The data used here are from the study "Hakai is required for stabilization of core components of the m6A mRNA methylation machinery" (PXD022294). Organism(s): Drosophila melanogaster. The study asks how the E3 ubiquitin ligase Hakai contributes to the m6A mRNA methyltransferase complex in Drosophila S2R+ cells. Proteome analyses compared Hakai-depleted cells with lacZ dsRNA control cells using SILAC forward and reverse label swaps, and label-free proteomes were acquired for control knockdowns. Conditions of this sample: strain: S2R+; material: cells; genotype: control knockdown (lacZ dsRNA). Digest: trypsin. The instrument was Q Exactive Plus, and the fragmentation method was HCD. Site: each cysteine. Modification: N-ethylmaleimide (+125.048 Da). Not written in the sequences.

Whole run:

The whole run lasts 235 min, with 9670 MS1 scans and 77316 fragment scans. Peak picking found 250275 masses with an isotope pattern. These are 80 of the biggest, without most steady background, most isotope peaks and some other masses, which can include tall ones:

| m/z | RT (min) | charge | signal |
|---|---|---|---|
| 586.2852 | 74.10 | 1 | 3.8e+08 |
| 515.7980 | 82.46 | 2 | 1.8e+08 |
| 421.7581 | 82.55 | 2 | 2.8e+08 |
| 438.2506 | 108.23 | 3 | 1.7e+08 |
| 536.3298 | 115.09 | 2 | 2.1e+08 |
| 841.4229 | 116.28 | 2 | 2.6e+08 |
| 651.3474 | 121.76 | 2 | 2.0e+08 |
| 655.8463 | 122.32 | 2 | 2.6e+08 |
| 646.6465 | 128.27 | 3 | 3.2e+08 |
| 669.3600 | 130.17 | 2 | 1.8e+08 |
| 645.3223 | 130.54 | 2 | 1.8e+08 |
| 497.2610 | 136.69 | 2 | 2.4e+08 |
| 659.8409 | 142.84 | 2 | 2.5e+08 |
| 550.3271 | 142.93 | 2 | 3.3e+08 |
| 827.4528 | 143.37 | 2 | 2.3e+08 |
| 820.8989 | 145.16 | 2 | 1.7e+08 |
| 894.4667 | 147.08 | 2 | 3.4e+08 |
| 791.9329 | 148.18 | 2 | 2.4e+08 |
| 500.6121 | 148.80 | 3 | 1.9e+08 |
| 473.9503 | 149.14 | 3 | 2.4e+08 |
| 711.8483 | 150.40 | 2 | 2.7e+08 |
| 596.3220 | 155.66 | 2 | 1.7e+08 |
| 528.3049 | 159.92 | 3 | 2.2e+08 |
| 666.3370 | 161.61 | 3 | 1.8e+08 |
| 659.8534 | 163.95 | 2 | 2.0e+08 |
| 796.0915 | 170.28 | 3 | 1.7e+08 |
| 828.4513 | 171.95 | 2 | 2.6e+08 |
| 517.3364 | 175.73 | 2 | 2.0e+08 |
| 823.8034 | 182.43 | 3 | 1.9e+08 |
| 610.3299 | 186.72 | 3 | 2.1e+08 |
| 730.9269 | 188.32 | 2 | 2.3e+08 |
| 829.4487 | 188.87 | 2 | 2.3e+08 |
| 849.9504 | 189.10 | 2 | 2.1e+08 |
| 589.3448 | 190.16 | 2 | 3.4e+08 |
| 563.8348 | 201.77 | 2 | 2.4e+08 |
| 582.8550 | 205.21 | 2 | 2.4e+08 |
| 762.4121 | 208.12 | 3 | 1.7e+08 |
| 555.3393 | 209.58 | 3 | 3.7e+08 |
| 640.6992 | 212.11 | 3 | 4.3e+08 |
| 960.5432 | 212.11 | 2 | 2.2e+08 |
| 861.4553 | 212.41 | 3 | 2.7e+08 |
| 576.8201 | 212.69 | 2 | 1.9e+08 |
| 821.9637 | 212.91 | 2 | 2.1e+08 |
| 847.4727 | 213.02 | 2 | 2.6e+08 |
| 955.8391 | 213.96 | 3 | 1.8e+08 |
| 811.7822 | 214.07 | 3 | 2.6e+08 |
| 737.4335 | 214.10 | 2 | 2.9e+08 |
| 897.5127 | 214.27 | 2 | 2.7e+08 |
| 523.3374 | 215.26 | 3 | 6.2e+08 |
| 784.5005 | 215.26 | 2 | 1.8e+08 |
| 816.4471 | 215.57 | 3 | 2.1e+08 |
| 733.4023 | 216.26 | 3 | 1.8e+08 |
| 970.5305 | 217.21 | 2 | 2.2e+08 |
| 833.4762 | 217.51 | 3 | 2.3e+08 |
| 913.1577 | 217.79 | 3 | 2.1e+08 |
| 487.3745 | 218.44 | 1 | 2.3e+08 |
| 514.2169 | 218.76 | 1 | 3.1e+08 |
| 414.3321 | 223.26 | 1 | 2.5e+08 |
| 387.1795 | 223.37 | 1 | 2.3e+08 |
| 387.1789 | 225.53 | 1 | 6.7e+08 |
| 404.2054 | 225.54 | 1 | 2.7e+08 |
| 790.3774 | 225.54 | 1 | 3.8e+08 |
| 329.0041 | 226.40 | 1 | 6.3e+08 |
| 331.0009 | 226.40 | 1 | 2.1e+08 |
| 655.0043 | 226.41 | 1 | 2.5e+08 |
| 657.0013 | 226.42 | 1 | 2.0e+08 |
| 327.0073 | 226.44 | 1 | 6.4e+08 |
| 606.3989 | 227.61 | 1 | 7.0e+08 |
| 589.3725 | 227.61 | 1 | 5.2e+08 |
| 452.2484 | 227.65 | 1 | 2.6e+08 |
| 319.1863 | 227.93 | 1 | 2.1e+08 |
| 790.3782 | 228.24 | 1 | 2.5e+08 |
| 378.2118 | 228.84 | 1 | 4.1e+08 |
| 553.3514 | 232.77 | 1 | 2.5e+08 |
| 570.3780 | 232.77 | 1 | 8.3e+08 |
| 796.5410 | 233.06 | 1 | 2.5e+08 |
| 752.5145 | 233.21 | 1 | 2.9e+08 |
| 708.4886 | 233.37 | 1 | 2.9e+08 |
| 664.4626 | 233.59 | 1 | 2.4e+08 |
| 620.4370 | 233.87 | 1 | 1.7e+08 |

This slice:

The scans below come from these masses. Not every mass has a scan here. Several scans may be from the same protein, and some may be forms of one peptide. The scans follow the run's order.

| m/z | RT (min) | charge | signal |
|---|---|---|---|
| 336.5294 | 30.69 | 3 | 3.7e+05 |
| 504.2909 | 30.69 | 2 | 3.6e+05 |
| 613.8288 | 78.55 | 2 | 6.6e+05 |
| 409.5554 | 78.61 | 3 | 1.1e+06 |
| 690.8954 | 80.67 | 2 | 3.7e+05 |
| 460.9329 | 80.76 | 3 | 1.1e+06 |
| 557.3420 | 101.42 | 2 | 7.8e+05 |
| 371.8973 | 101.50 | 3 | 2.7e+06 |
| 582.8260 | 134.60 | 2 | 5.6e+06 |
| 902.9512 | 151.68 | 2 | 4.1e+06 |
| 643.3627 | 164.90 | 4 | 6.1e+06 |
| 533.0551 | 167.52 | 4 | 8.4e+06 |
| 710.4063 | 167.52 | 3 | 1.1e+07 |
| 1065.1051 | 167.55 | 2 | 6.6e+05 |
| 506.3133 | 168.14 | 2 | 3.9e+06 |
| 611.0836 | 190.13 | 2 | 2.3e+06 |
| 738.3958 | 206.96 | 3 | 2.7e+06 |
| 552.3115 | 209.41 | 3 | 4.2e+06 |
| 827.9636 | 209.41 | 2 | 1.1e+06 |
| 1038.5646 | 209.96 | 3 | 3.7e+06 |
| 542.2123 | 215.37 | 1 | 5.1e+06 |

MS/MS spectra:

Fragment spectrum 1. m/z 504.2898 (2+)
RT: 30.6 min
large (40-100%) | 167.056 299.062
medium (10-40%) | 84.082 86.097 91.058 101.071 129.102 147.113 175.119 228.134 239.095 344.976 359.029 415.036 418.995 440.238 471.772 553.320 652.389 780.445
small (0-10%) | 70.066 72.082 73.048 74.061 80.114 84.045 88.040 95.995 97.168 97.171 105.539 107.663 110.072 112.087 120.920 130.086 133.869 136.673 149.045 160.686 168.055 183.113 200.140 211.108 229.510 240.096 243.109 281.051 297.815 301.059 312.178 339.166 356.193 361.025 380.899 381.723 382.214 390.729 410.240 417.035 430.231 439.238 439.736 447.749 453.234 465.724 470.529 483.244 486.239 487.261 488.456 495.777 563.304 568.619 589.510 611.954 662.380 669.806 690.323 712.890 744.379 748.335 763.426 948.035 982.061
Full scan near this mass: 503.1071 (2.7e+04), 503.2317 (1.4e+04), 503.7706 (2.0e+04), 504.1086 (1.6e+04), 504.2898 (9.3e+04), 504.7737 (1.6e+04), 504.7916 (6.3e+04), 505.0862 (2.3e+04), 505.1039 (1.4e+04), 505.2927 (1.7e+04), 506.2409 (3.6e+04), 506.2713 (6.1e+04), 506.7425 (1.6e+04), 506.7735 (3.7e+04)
Identified fragments: 175.12 is y1 | 312.18 is y2 | 440.24 is y3 | 553.32 is y4 | 652.39 is y5 | 780.45 is y6 | 390.73 is y6²⁺ | 447.75 is y7²⁺ | 228.13 is b2 | 356.19 is b3 | 763.43 is y6-NH3 | 382.21 is y6-NH3²⁺ | 439.24 is y7-NH3²⁺ | 211.11 is b2-NH3 | 339.17 is b3-NH3 | 200.14 is a2 | 495.78 is p-NH3²⁺ | 72.08 is imm V | 84.05 is imm Q-NH3 | 86.10 is imm L/I | 101.07 is imm Q | 110.07 is imm H | 112.09 is imm R-NH3
First choice: LNQVIQHR 99%
Source protein: Mediator of RNA polymerase II transcription subunit 14 (MED14, Q9W0P8)

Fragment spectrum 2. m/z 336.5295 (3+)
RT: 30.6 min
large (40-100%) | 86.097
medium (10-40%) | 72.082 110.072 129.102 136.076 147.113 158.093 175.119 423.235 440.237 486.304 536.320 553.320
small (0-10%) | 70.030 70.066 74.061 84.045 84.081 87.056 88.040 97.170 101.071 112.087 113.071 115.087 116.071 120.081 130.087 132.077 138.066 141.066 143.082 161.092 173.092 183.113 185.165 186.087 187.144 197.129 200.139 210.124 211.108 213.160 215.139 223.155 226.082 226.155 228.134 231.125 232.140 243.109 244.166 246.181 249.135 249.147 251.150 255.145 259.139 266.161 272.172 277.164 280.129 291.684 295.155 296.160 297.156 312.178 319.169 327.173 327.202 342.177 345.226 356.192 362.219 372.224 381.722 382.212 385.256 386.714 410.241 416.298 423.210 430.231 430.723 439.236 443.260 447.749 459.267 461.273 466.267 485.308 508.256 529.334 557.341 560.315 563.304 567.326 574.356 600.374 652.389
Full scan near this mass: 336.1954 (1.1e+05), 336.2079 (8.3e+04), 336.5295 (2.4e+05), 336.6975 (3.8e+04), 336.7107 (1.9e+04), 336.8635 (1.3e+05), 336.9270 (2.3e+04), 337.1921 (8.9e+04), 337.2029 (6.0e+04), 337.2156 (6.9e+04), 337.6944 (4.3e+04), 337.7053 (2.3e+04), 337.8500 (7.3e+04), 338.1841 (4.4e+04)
Same neutral mass as scan 1, at another charge and at about the same time. Shared peaks include scan 1's b2, b3, y1, y2, y3, y4, y5 and y7²⁺.
Identified fragments: 175.12 is y1 | 312.18 is y2 | 440.24 is y3 | 553.32 is y4 | 277.16 is y4²⁺ | 652.39 is y5 | 447.75 is y7²⁺ | 228.13 is b2 | 356.19 is b3 | 158.09 is y1-NH3 | 295.16 is y2-NH3 | 423.21 is y3-NH3 | 382.21 is y6-NH3²⁺ | 439.24 is y7-NH3²⁺ | 210.12 is b2-H2O | 211.11 is b2-NH3 | 200.14 is a2 | 185.17 is int VI-CO | 213.16 is int VI | 243.11 is int NQ | 342.18 is int NQV | 72.08 is imm V | 84.05 is imm Q-NH3 | 86.10 is imm L/I | 87.06 is imm N | 101.07 is imm Q | 110.07 is imm H | 112.09 is imm R-NH3
First choice: LNQVIQHR 99%
Source protein: Mediator of RNA polymerase II transcription subunit 14 (MED14, Q9W0P8)

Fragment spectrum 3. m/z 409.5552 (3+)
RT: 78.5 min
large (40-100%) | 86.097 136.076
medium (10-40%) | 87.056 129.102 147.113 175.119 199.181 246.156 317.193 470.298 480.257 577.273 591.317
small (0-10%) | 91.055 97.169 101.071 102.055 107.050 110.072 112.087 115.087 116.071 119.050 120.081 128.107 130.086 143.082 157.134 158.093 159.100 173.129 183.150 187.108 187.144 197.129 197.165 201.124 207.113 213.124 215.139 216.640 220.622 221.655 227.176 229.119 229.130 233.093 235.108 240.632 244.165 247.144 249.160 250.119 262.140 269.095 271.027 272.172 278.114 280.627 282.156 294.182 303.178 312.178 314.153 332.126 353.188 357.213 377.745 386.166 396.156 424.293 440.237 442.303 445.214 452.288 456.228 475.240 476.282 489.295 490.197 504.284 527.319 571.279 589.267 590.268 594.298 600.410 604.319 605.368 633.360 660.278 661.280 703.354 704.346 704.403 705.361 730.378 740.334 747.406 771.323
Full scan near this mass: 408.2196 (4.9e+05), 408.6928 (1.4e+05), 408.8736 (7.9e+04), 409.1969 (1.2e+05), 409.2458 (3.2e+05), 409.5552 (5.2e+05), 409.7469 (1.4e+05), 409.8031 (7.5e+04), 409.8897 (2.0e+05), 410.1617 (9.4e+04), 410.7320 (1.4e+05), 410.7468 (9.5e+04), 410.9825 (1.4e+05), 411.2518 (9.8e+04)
Identified fragments: 175.12 is y1 | 246.16 is y2 | 317.19 is y3 | 159.10 is y3²⁺ | 480.26 is y4 | 240.63 is y4²⁺ | 594.30 is y5 | 357.21 is b3 | 470.30 is b4 | 633.36 is b5 | 747.41 is b6 | 158.09 is y1-NH3 | 229.13 is y2-NH3 | 577.27 is y5-NH3 | 740.33 is y6-NH3 | 452.29 is b4-H2O | 730.38 is b6-NH3 | 442.30 is a4 | 605.37 is a5 | 115.09 is int AA-CO | 143.08 is int AA | 201.12 is int VE-CO | 207.11 is int YA-CO | 229.12 is int VE | 235.11 is int YA | 250.12 is int YN-CO | 278.11 is int YN | 86.10 is imm L/I | 87.06 is imm N | 102.06 is imm E | 112.09 is imm R-NH3 | 136.08 is imm Y
First choice: KVEIYNYAAR 99%
Source protein: Mediator of RNA polymerase II transcription subunit 14 (MED14, Q9W0P8)

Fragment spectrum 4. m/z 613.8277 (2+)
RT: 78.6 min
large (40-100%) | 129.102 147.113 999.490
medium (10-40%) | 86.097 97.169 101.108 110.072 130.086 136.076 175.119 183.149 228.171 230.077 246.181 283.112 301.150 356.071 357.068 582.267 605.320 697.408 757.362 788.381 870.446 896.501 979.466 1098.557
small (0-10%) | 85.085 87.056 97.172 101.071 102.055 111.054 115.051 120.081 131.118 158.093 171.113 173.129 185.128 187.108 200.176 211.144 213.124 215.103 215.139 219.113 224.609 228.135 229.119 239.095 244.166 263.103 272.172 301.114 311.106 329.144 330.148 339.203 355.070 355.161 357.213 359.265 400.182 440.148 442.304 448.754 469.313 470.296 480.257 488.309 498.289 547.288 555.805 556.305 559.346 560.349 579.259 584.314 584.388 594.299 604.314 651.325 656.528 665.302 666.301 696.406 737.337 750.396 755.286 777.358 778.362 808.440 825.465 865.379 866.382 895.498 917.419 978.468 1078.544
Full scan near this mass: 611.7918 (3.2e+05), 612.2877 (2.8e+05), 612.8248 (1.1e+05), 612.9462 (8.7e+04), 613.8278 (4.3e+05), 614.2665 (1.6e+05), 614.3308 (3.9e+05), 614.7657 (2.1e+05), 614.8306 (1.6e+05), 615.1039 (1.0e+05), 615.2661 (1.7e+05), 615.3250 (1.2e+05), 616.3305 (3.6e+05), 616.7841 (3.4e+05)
The same neutral mass as scan 3, at another charge and at about the same time. Shared peaks include scan 3's b3, b4, y1, y4 and y5.
Identified fragments: 175.12 is y1 | 480.26 is y4 | 594.30 is y5 | 757.36 is y6 | 870.45 is y7 | 999.49 is y8 | 1098.56 is y9 | 228.17 is b2 | 357.21 is b3 | 470.30 is b4 | 158.09 is y1-NH3 | 211.14 is b2-NH3 | 339.20 is b3-H2O | 101.11 is a1 | 200.18 is a2 | 442.30 is a4 | 605.32 is p-NH3²⁺ | 86.10 is imm L/I | 87.06 is imm N | 102.06 is imm E | 136.08 is imm Y
First choice: KVEIYNYAAR 99%
Source protein: Mediator of RNA polymerase II transcription subunit 14 (MED14, Q9W0P8)

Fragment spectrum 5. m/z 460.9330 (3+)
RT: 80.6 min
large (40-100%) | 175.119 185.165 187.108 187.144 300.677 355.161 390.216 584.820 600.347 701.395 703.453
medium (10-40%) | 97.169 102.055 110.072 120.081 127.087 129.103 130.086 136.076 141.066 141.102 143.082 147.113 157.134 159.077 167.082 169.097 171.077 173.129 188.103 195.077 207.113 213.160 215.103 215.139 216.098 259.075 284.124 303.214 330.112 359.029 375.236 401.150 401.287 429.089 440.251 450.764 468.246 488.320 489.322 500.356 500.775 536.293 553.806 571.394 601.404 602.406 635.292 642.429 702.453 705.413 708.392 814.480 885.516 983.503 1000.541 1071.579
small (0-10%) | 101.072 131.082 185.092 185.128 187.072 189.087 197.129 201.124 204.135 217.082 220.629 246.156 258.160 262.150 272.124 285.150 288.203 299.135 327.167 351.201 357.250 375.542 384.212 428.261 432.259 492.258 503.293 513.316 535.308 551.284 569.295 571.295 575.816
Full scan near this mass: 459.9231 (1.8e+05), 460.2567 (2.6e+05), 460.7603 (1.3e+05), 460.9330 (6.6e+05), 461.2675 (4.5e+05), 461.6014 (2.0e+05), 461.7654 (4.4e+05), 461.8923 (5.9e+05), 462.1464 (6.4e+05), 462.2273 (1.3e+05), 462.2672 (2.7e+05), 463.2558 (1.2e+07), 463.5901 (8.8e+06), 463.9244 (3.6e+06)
Identified fragments: 175.12 is y1 | 303.21 is y2 | 432.26 is y3 | 503.29 is y4 | 600.35 is y5 | 300.68 is y5²⁺ | 701.40 is y6 | 351.20 is y6²⁺ | 814.48 is y7 | 885.52 is y8 | 1000.54 is y9 | 500.78 is y9²⁺ | 1071.58 is y10 | 536.29 is y10²⁺ | 584.82 is y11²⁺ | 390.22 is y11³⁺ | 213.16 is b2 | 492.26 is y9-NH3²⁺ | 575.82 is y11-H2O²⁺ | 185.17 is a2 | 284.12 is int PAD | 355.16 is int PADA | 468.25 is int PADAI | 569.30 is int PADAIT | 102.06 is imm E
First choice: IVPADAITPAEKR 99%
Source protein: Mediator of RNA polymerase II transcription subunit 14 (MED14, Q9W0P8)

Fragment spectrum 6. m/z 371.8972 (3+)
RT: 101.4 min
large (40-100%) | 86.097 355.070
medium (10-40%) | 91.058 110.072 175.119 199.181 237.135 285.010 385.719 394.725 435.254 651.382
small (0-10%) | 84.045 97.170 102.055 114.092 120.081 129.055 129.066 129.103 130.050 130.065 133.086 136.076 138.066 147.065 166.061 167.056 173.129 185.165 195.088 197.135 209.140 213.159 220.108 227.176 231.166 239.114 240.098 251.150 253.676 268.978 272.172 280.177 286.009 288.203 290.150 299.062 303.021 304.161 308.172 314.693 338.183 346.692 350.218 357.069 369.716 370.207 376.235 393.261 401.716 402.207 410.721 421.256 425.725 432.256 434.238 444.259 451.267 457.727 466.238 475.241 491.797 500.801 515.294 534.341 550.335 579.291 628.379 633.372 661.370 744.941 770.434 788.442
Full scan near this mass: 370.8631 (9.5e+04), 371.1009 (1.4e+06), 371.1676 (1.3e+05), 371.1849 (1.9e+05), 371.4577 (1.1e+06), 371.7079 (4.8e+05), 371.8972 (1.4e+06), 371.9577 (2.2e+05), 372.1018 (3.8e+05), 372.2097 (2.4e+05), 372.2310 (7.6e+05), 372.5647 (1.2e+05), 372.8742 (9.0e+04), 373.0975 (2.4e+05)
Identified fragments: 175.12 is y1 | 288.20 is y2 | 451.27 is y3 | 550.34 is y4 | 651.38 is y5 | 788.44 is y6 | 394.73 is y6²⁺ | 444.26 is y7²⁺ | 500.80 is y8²⁺ | 227.18 is b2 | 434.24 is y3-NH3 | 633.37 is y5-H2O | 770.43 is y6-H2O | 385.72 is y6-H2O²⁺ | 435.25 is y7-H2O²⁺ | 491.80 is y8-H2O²⁺ | 199.18 is a2 | 185.17 is int IV-CO | 209.14 is int VH-CO | 213.16 is int IV | 237.14 is int VH | 239.11 is int HT | 338.18 is int VHT | 350.22 is int IVH | 86.10 is imm L/I | 110.07 is imm H | 136.08 is imm Y
First choice: LIVHTVYIR 99%
Source protein: Mediator of RNA polymerase II transcription subunit 14 (MED14, Q9W0P8)
Apparently also in the isolation window: IHGILEQIM(+15.99)KER, charge 4, m/z 371.46; its peaks: 251.15 is b2 | 304.16 is y2 | 308.17 is b3 | 421.26 is b4 | 432.26 is y3 | 534.34 is b5 | 579.29 is y4

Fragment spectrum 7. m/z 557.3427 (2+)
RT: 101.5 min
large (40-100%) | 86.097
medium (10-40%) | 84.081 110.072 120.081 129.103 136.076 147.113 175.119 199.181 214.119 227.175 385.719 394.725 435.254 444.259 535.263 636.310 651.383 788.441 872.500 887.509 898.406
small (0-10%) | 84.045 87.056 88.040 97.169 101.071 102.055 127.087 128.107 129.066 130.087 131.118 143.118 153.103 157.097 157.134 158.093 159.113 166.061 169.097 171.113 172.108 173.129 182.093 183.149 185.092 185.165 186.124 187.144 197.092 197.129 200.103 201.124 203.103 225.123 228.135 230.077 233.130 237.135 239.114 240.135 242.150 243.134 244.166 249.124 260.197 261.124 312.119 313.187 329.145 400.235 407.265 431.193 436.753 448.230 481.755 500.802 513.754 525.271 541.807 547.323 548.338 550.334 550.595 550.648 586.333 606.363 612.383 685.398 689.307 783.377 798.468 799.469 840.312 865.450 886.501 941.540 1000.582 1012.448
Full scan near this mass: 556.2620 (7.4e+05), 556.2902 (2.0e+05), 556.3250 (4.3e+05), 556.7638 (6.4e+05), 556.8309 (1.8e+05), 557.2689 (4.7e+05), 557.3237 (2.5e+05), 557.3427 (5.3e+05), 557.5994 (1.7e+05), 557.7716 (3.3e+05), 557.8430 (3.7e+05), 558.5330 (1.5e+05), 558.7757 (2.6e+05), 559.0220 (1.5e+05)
The same neutral mass as scan 6, in a different charge state and at about the same time. The peaks in common include scan 6's b2, y1, y4, y5, y6, y6²⁺, y7²⁺ and y8²⁺.
Identified fragments: 175.12 is y1 | 550.33 is y4 | 651.38 is y5 | 788.44 is y6 | 394.73 is y6²⁺ | 887.51 is y7 | 444.26 is y7²⁺ | 500.80 is y8²⁺ | 227.18 is b2 | 158.09 is y1-NH3 | 385.72 is y6-H2O²⁺ | 435.25 is y7-H2O²⁺ | 199.18 is a2 | 548.34 is p-H2O²⁺ | 173.13 is int TV-CO | 201.12 is int TV | 237.14 is int VH | 239.11 is int HT | 86.10 is imm L/I | 110.07 is imm H | 136.08 is imm Y
First choice: LIVHTVYIR 99%
Source protein: Mediator of RNA polymerase II transcription subunit 14 (MED14, Q9W0P8)

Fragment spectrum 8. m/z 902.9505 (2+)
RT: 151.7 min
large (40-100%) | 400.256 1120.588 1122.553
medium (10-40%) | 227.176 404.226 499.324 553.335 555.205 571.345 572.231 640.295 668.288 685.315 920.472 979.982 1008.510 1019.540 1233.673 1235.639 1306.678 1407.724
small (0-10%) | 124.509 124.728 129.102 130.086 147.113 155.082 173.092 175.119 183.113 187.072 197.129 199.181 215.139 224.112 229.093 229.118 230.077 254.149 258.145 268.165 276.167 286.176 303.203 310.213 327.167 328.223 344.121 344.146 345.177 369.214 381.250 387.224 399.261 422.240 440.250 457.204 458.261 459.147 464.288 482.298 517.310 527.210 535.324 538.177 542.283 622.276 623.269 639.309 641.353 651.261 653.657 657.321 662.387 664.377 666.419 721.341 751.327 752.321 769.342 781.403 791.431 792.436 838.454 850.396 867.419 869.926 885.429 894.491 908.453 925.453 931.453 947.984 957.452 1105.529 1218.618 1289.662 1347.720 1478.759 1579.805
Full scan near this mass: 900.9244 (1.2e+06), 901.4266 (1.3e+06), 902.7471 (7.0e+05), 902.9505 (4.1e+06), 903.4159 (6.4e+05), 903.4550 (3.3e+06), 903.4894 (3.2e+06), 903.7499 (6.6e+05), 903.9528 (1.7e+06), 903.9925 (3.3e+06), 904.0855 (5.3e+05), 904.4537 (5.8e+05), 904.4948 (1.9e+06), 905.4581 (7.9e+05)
Identified fragments: 147.11 is y1 | 303.20 is y3 | 400.26 is y4 | 499.32 is y5 | 662.39 is y6 | 791.43 is y7 | 920.47 is y8 | 1019.54 is y9 | 1120.59 is y10 | 1233.67 is y11 | 1347.72 is y12 | 229.12 is b2 | 344.15 is b3 | 572.23 is b5 | 685.32 is b6 | 885.43 is b8 | 129.10 is y1-H2O | 130.09 is y1-NH3 | 286.18 is y3-NH3 | 482.30 is y5-NH3 | 555.21 is b5-NH3 | 668.29 is b6-NH3 | 769.34 is b7-NH3 | 867.42 is b8-H2O | 657.32 is a6 | 254.15 is int VPG | 344.12 is int DNN | 457.20 is int DNNI | 459.15 is int DDNN
First choice: LDDNNITVEEYVPGVK 99%
Source protein: Mediator of RNA polymerase II transcription subunit 14 (MED14, Q9W0P8)
Apparently also in the isolation window: ILTATAINSEQFIQTR, charge 2, m/z 903.49; its peaks: 175.12 is y1 | 227.18 is b2 | 276.17 is y2 | 328.22 is b3 | 399.26 is b4 | 404.23 is y3 | 517.31 is y4 | 571.35 is b6 | 664.38 is y5 | 792.44 is y6 | 1008.51 is y8 | 1122.55 is y9 | 1235.64 is y10 | 1306.68 is y11 | 1407.72 is y12 | 1478.76 is y13 | 1579.81 is y14

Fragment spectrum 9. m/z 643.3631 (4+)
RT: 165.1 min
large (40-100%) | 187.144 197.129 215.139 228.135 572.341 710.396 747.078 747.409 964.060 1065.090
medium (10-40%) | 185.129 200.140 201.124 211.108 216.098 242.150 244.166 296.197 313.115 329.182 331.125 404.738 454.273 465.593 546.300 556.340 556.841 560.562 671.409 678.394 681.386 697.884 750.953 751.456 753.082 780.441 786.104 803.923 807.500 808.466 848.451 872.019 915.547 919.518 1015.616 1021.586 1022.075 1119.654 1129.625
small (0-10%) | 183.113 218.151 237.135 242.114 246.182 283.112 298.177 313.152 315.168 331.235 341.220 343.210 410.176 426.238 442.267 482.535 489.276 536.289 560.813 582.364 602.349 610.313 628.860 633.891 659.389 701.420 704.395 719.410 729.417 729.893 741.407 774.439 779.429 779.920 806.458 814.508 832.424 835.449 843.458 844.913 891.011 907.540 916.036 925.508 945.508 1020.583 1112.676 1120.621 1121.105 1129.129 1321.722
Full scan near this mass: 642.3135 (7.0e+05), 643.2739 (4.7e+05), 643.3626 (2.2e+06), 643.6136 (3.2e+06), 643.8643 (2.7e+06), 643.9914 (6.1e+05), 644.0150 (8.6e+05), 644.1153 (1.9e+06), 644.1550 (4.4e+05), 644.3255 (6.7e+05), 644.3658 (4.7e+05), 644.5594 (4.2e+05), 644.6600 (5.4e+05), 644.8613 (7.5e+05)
Identified fragments: 218.15 is y2 | 572.34 is y6 | 671.41 is y7 | 808.47 is y8 | 404.74 is y8²⁺ | 907.54 is y9 | 454.27 is y9²⁺ | 750.95 is y15²⁺ | 807.50 is y16²⁺ | 872.02 is y17²⁺ | 964.06 is y19²⁺ | 681.39 is y20³⁺ | 1065.09 is y21²⁺ | 710.40 is y21³⁺ | 1129.13 is y22²⁺ | 753.08 is y22³⁺ | 786.10 is y23³⁺ | 215.14 is b2 | 442.27 is b4 | 747.41 is b14²⁺ | 200.14 is y2-H2O | 201.12 is y2-NH3 | 197.13 is b2-H2O | 296.20 is b3-H2O | 187.14 is a2 | 185.13 is int LA | 216.10 is int QS | 228.14 is int VQ | 237.14 is int VH | 242.15 is int LGA | 298.18 is int PSL | 313.12 is int QSD-H2O | 315.17 is int VQS | 329.18 is int TVQ | 331.13 is int QSD | 426.24 is int PSLGA | 751.46 is y15²⁺ isotope | 1129.63 is y22²⁺ isotope
First choice: LTVQSDPSEIGRPLAVVHVPSLGAK 99%
Source protein: Mediator of RNA polymerase II transcription subunit 14 (MED14, Q9W0P8)
Apparently also in the isolation window: ATPVTLVLQDVK, charge 2, m/z 642.38; its peaks: 246.18 is y2 | 602.35 is y5 | 701.42 is y6 | 814.51 is y7 | 915.55 is y8

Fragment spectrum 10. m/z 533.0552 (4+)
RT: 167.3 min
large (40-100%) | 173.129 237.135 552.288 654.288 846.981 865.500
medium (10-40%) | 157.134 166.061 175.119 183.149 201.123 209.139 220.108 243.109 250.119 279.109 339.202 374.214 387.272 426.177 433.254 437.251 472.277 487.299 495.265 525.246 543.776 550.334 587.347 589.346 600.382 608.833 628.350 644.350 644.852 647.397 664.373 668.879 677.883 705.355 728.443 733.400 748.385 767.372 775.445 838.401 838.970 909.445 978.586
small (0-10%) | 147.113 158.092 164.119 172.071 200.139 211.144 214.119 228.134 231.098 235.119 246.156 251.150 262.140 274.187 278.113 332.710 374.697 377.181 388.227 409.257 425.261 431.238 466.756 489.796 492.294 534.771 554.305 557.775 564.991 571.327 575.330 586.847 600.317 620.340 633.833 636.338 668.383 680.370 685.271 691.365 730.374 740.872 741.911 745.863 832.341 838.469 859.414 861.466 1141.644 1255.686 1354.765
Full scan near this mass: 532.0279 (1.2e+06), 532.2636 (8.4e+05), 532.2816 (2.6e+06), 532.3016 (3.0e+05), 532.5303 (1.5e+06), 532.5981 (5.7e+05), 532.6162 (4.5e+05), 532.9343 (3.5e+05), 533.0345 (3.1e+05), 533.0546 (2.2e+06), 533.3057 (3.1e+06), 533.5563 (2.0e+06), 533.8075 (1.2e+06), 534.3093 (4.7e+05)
Identified fragments: 175.12 is y1 | 246.16 is y2 | 374.21 is y3 | 487.30 is y4 | 600.38 is y5 | 728.44 is y6 | 865.50 is y7 | 433.25 is y7²⁺ | 978.59 is y8 | 489.80 is y8²⁺ | 1141.64 is y9 | 571.33 is y9²⁺ | 1255.69 is y10 | 628.35 is y10²⁺ | 1354.77 is y11 | 677.88 is y11²⁺ | 741.91 is y12²⁺ | 846.98 is y14²⁺ | 564.99 is y14³⁺ | 201.12 is b2 | 437.25 is b4 | 775.45 is b7 | 388.23 is b7²⁺ | 158.09 is y1-NH3 | 733.40 is y12-NH3²⁺ | 838.47 is y14-NH3²⁺ | 173.13 is a2 | 409.26 is a4 | 339.20 is int PLQ | 377.18 is int VNY | 492.29 is int IHQL
First choice: SLVHPLQVNYIHQLIQAR 99%
Source protein: Mediator of RNA polymerase II transcription subunit 14 (MED14, Q9W0P8)

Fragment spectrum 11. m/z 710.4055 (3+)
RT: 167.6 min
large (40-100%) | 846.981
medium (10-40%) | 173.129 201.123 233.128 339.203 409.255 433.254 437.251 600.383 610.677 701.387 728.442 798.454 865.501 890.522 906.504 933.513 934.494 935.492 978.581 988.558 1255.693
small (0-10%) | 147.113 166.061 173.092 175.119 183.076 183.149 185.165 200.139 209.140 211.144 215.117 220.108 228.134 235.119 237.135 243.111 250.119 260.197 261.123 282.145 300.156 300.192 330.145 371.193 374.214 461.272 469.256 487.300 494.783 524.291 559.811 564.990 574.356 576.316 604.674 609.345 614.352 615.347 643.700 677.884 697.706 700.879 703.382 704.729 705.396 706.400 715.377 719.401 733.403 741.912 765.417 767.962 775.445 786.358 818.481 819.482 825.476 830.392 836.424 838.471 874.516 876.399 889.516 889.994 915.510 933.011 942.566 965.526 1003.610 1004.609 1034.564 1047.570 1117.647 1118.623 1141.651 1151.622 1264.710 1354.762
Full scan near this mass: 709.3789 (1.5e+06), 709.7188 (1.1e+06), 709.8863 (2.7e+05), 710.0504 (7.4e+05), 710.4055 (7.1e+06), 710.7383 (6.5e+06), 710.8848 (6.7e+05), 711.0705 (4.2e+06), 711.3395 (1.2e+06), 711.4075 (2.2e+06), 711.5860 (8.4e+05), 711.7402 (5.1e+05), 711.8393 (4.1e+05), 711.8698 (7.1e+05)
Same neutral mass as scan 10, at another charge and at about the same time. Recurring here: that scan's y7²⁺, y8, y9, y10, y11, y11²⁺, y12²⁺ and y14²⁺.
Identified fragments: 175.12 is y1 | 374.21 is y3 | 487.30 is y4 | 600.38 is y5 | 728.44 is y6 | 865.50 is y7 | 433.25 is y7²⁺ | 978.58 is y8 | 1141.65 is y9 | 1255.69 is y10 | 1354.76 is y11 | 677.88 is y11²⁺ | 741.91 is y12²⁺ | 798.45 is y13²⁺ | 846.98 is y14²⁺ | 915.51 is y15²⁺ | 610.68 is y15³⁺ | 643.70 is y16³⁺ | 201.12 is b2 | 300.19 is b3 | 437.25 is b4 | 775.45 is b7 | 874.52 is b8 | 988.56 is b9 | 494.78 is b9²⁺ | 1151.62 is b10 | 576.32 is b10²⁺ | 1264.71 is b11 | 701.39 is b12²⁺ | 765.42 is b13²⁺ | 733.40 is y12-NH3²⁺ | 838.47 is y14-NH3²⁺ | 173.13 is a2 | 409.26 is a4 | 704.73 is p-NH3³⁺ | 183.15 is int PL-CO | 200.14 is int QV-CO | 209.14 is int VH-CO | 211.14 is int PL | 228.13 is int QV | 235.12 is int HP | 237.14 is int VH | 339.20 is int PLQ | 715.38 is int PLQVNY
First choice: SLVHPLQVNYIHQLIQAR 99%
Source protein: Mediator of RNA polymerase II transcription subunit 14 (MED14, Q9W0P8)

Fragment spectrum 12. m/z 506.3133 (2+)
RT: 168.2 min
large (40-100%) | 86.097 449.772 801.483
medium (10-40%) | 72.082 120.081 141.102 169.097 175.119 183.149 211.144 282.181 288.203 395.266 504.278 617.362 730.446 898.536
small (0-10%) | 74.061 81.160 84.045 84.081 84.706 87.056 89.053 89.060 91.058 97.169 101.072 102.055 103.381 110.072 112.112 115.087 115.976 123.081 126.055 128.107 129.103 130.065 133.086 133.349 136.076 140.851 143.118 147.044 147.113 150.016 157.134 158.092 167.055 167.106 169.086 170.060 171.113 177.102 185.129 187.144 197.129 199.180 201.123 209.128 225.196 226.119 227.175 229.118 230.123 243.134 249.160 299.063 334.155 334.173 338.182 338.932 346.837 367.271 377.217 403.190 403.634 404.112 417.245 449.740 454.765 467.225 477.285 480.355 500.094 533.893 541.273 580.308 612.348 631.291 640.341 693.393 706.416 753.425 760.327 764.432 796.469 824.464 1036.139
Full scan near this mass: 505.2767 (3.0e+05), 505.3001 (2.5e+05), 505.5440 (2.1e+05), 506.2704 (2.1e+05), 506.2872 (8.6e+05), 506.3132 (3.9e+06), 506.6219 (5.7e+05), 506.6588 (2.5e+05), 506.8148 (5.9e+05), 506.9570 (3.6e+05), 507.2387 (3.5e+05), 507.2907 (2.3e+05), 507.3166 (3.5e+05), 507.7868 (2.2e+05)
Identified fragments: 175.12 is y1 | 288.20 is y2 | 417.25 is y3 | 504.28 is y4 | 617.36 is y5 | 730.45 is y6 | 801.48 is y7 | 898.54 is y8 | 449.77 is y8²⁺ | 211.14 is b2 | 282.18 is b3 | 395.27 is b4 | 158.09 is y1-NH3 | 706.42 is b7-H2O | 183.15 is a2 | 367.27 is a4 | 141.10 is int PA-CO | 157.13 is int AL-CO | 169.10 is int PA | 185.13 is int AL | 199.18 is int LL-CO | 201.12 is int LS | 227.18 is int LL | 243.13 is int EL | 84.05 is imm E-H2O | 86.10 is imm L/I | 102.06 is imm E
First choice: LPALLSELR 99%
Source protein: Mediator of RNA polymerase II transcription subunit 14 (MED14, Q9W0P8)

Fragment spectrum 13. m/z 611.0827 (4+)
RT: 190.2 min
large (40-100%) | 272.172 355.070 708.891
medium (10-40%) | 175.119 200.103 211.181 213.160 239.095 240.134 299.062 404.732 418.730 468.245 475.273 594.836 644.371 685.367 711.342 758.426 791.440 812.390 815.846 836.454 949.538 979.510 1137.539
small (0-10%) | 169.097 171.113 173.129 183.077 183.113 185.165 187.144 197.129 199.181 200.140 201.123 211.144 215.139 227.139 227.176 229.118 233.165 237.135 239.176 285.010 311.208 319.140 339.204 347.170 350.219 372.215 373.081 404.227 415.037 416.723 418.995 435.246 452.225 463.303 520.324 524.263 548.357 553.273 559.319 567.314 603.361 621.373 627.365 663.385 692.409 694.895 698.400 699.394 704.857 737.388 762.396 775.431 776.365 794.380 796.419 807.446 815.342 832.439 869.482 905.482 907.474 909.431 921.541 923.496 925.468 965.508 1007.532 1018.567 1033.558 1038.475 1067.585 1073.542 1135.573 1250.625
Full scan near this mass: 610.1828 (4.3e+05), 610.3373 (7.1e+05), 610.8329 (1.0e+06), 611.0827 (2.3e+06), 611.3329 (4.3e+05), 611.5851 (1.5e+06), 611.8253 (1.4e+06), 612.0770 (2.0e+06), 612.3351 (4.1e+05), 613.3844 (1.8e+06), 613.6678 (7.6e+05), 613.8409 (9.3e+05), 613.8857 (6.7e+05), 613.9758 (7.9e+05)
Identified fragments: 175.12 is y1 | 452.23 is y3 | 553.27 is y4 | 711.34 is y6 | 812.39 is y7 | 925.47 is y8 | 699.39 is b6 | 836.45 is b7 | 418.73 is b7²⁺ | 949.54 is b8 | 475.27 is b8²⁺ | 559.32 is b10²⁺ | 594.84 is b11²⁺ | 644.37 is b12²⁺ | 708.89 is b13²⁺ | 758.43 is b14²⁺ | 347.17 is y6-H2O²⁺ | 794.38 is y7-H2O | 1135.57 is y10-H2O | 737.39 is y14-H2O²⁺ | 1067.59 is b20-H2O²⁺ | 921.54 is a8 | 240.13 is int PAA | 339.20 is int PAAV | 468.25 is int PAAVE | 567.31 is int PAAVEV
First choice: ARLPNFHIPAAVEVLTTGTYNR isolated at M+1 99%
Source protein: Mediator of RNA polymerase II transcription subunit 14 (MED14, Q9W0P8)

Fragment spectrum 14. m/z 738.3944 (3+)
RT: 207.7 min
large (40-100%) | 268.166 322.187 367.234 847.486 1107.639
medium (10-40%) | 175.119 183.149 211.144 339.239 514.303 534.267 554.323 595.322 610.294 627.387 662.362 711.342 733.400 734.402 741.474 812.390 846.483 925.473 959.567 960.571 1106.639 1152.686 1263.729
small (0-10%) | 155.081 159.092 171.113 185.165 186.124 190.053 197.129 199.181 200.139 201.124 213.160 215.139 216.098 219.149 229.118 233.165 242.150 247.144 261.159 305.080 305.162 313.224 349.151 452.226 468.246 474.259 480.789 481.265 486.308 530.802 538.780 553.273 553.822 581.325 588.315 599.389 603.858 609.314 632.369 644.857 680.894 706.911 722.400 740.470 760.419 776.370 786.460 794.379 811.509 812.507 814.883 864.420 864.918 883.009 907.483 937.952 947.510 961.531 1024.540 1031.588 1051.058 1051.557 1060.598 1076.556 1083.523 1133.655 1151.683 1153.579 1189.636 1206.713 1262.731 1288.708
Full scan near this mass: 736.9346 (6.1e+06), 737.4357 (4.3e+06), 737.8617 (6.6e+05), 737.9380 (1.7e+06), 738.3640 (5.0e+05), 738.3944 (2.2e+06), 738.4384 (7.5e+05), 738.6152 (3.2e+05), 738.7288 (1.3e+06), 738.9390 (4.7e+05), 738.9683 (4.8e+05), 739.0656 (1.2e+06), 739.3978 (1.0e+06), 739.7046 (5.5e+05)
Identified fragments: 175.12 is y1 | 452.23 is y3 | 553.27 is y4 | 610.29 is y5 | 711.34 is y6 | 812.39 is y7 | 925.47 is y8 | 1024.54 is y9 | 1153.58 is y10 | 211.14 is b2 | 609.31 is b5 | 305.16 is b5²⁺ | 722.40 is b6 | 961.53 is b9 | 481.27 is b9²⁺ | 1060.60 is b10 | 530.80 is b10²⁺ | 1189.64 is b11 | 595.32 is b11²⁺ | 1288.71 is b12 | 644.86 is b12²⁺ | 794.38 is y7-H2O | 183.15 is a2
First choice: LPNFHIPAAVEVLTTGTYNR 99%
Source protein: Mediator of RNA polymerase II transcription subunit 14 (MED14, Q9W0P8)

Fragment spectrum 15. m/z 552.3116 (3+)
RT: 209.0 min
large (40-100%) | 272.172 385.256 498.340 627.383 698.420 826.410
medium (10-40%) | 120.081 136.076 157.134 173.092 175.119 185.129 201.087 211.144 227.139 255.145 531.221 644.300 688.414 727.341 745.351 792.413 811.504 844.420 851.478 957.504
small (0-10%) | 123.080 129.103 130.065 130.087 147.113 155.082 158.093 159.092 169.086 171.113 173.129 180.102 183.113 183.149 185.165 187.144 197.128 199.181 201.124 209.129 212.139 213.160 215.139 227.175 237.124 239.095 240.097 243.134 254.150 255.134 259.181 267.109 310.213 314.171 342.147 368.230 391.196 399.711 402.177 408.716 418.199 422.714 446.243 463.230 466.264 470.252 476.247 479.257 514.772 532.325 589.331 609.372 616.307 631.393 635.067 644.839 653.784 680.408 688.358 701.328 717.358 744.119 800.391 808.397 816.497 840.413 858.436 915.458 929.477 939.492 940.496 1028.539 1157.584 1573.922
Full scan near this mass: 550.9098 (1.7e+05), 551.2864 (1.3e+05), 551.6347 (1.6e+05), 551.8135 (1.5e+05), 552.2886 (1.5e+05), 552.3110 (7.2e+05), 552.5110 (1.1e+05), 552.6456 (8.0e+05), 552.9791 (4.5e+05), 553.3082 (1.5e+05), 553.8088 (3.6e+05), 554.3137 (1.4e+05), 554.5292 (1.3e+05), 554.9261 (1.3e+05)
Identified fragments: 175.12 is y1 | 272.17 is y2 | 385.26 is y3 | 498.34 is y4 | 627.38 is y5 | 698.42 is y6 | 811.50 is y7 | 402.18 is b3 | 531.22 is b4 | 644.30 is b5 | 745.35 is b6 | 844.42 is b7 | 422.71 is b7²⁺ | 957.50 is b8 | 479.26 is b8²⁺ | 1028.54 is b9 | 514.77 is b9²⁺ | 1157.58 is b10 | 158.09 is y1-NH3 | 255.15 is y2-NH3 | 368.23 is y3-NH3 | 609.37 is y5-H2O | 680.41 is y6-H2O | 727.34 is b6-H2O | 826.41 is b7-H2O | 939.49 is b8-H2O | 470.25 is b8-H2O²⁺ | 237.12 is a2 | 616.31 is a5 | 717.36 is a6 | 157.13 is int LA-CO | 173.09 is int AE-CO | 173.13 is int TV-CO | 183.11 is int TV-H2O | 183.15 is int LP-CO | 185.13 is int LA | 185.17 is int VL-CO | 187.14 is int LT-CO | 197.13 is int LT-H2O | 199.18 is int LL-CO | 201.09 is int AE | 201.12 is int TV | 211.14 is int LP | 213.16 is int VL | 215.14 is int LT | 227.18 is int LL | 243.13 is int EL | 267.11 is int HE | 314.17 is int LAE | 136.08 is imm Y | 940.50 is b8-H2O isotope
First choice: TYHELTVLAELLPR 99%
Source protein: Mediator of RNA polymerase II transcription subunit 14 (MED14, Q9W0P8)

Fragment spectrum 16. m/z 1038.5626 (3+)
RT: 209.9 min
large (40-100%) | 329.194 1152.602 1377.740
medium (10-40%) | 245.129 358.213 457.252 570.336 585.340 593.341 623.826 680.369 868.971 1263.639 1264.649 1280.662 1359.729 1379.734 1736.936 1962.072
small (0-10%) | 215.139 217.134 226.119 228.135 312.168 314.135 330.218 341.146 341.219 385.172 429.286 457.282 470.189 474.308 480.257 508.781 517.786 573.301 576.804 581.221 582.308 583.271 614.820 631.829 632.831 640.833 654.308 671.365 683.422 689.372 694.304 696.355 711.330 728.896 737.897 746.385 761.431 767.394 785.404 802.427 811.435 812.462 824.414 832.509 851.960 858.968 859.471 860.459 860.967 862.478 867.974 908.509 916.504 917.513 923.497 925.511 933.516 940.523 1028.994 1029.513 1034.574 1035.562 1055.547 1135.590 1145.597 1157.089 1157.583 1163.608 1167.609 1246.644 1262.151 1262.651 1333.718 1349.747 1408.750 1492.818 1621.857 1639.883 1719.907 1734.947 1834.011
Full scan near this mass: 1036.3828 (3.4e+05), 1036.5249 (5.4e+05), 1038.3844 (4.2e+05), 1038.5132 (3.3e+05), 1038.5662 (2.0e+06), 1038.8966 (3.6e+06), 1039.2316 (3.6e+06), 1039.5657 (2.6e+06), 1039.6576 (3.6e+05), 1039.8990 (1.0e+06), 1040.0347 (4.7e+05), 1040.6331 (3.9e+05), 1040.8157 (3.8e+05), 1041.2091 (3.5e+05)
Identified fragments: 329.19 is y3 | 457.25 is y4 | 570.34 is y5 | 683.42 is y6 | 812.46 is y7 | 940.52 is y8 | 1055.55 is y9 | 1152.60 is y10 | 576.80 is y10²⁺ | 1280.66 is y11 | 640.83 is y11²⁺ | 1379.73 is y12 | 1492.82 is y13 | 1639.88 is y14 | 1736.94 is y15 | 868.97 is y15²⁺ | 925.51 is y16²⁺ | 215.14 is b2 | 480.26 is b4 | 593.34 is b5 | 761.43 is b7 | 862.48 is b8 | 933.52 is b9 | 1034.57 is b10 | 517.79 is b10²⁺ | 1163.61 is b11 | 582.31 is b11²⁺ | 1264.65 is b12 | 632.83 is b12²⁺ | 1377.74 is b13 | 689.37 is b13²⁺ | 737.90 is b14²⁺ | 1621.86 is b15 | 811.44 is b15²⁺ | 1734.95 is b16 | 867.97 is b16²⁺ | 1834.01 is b17 | 917.51 is b17²⁺ | 1962.07 is b18 | 312.17 is y3-NH3 | 923.50 is y8-NH3 | 1262.65 is y11-H2O | 1263.64 is y11-NH3 | 631.83 is y11-H2O²⁺ | 1719.91 is y15-NH3 | 860.46 is y15-NH3²⁺ | 508.78 is b10-H2O²⁺ | 1145.60 is b11-H2O | 573.30 is b11-H2O²⁺ | 1246.64 is b12-H2O | 623.83 is b12-H2O²⁺ | 1359.73 is b13-H2O | 680.37 is b13-H2O²⁺ | 728.90 is b14-H2O²⁺ | 802.43 is b15-H2O²⁺ | 858.97 is b16-H2O²⁺ | 859.47 is b16-NH3²⁺ | 908.51 is b17-H2O²⁺ | 1349.75 is a13 | 217.13 is int PF-CO | 226.12 is int QP | 228.14 is int VQ | 245.13 is int PF | 341.15 is int QPD | 341.22 is int LVQ | 358.21 is int LPF | 457.28 is int PFLV | 470.19 is int PDQE | 583.27 is int PDQEI | 585.34 is int PFLVQ | 696.36 is int PDQEIL | 860.97 is y15-NH3²⁺ isotope
First choice: TLQHLPATATETLPFLVQPDQEILQPGR 99%
Source protein: Mediator of RNA polymerase II transcription subunit 14 (MED14, Q9W0P8)

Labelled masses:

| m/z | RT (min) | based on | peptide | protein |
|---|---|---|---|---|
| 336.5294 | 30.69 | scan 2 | LNQVIQHR | MED14 |
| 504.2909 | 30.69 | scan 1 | LNQVIQHR | MED14 |
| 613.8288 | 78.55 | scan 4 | KVEIYNYAAR | MED14 |
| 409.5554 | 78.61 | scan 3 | KVEIYNYAAR | MED14 |
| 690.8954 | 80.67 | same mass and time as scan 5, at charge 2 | IVPADAITPAEKR | MED14 |
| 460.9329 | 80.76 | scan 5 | IVPADAITPAEKR | MED14 |
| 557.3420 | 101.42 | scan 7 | LIVHTVYIR | MED14 |
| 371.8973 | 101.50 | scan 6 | LIVHTVYIR | MED14 |
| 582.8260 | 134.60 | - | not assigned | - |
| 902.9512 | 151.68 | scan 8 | LDDNNITVEEYVPGVK | MED14 |
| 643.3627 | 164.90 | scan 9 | LTVQSDPSEIGRPLAVVHVPSLGAK | MED14 |
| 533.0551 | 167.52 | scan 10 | SLVHPLQVNYIHQLIQAR | MED14 |
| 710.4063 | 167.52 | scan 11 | SLVHPLQVNYIHQLIQAR | MED14 |
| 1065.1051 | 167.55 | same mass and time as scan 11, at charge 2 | SLVHPLQVNYIHQLIQAR | MED14 |
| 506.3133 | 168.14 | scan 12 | LPALLSELR | MED14 |
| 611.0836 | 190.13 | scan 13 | ARLPNFHIPAAVEVLTTGTYNR isolated at M+1 | MED14 |
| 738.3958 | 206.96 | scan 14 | LPNFHIPAAVEVLTTGTYNR | MED14 |
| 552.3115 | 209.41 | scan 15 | TYHELTVLAELLPR | MED14 |
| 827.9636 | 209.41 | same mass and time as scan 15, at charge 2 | TYHELTVLAELLPR | MED14 |
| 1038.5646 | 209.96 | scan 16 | TLQHLPATATETLPFLVQPDQEILQPGR | MED14 |
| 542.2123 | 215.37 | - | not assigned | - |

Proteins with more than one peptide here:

- Scans 1, 2, 3, 4, 5, 6, 7, 8, 9, 10, 11, 12, 13, 14, 15 and 16: 12 peptides of Mediator of RNA polymerase II transcription subunit 14 (MED14, Q9W0P8). These scans cover residues 48-61, 68-77, 133-154, 163-175, 181-188, 250-267, 306-321, 338-362, 382-390, 472-480 and 491-518 of its 1553 residues.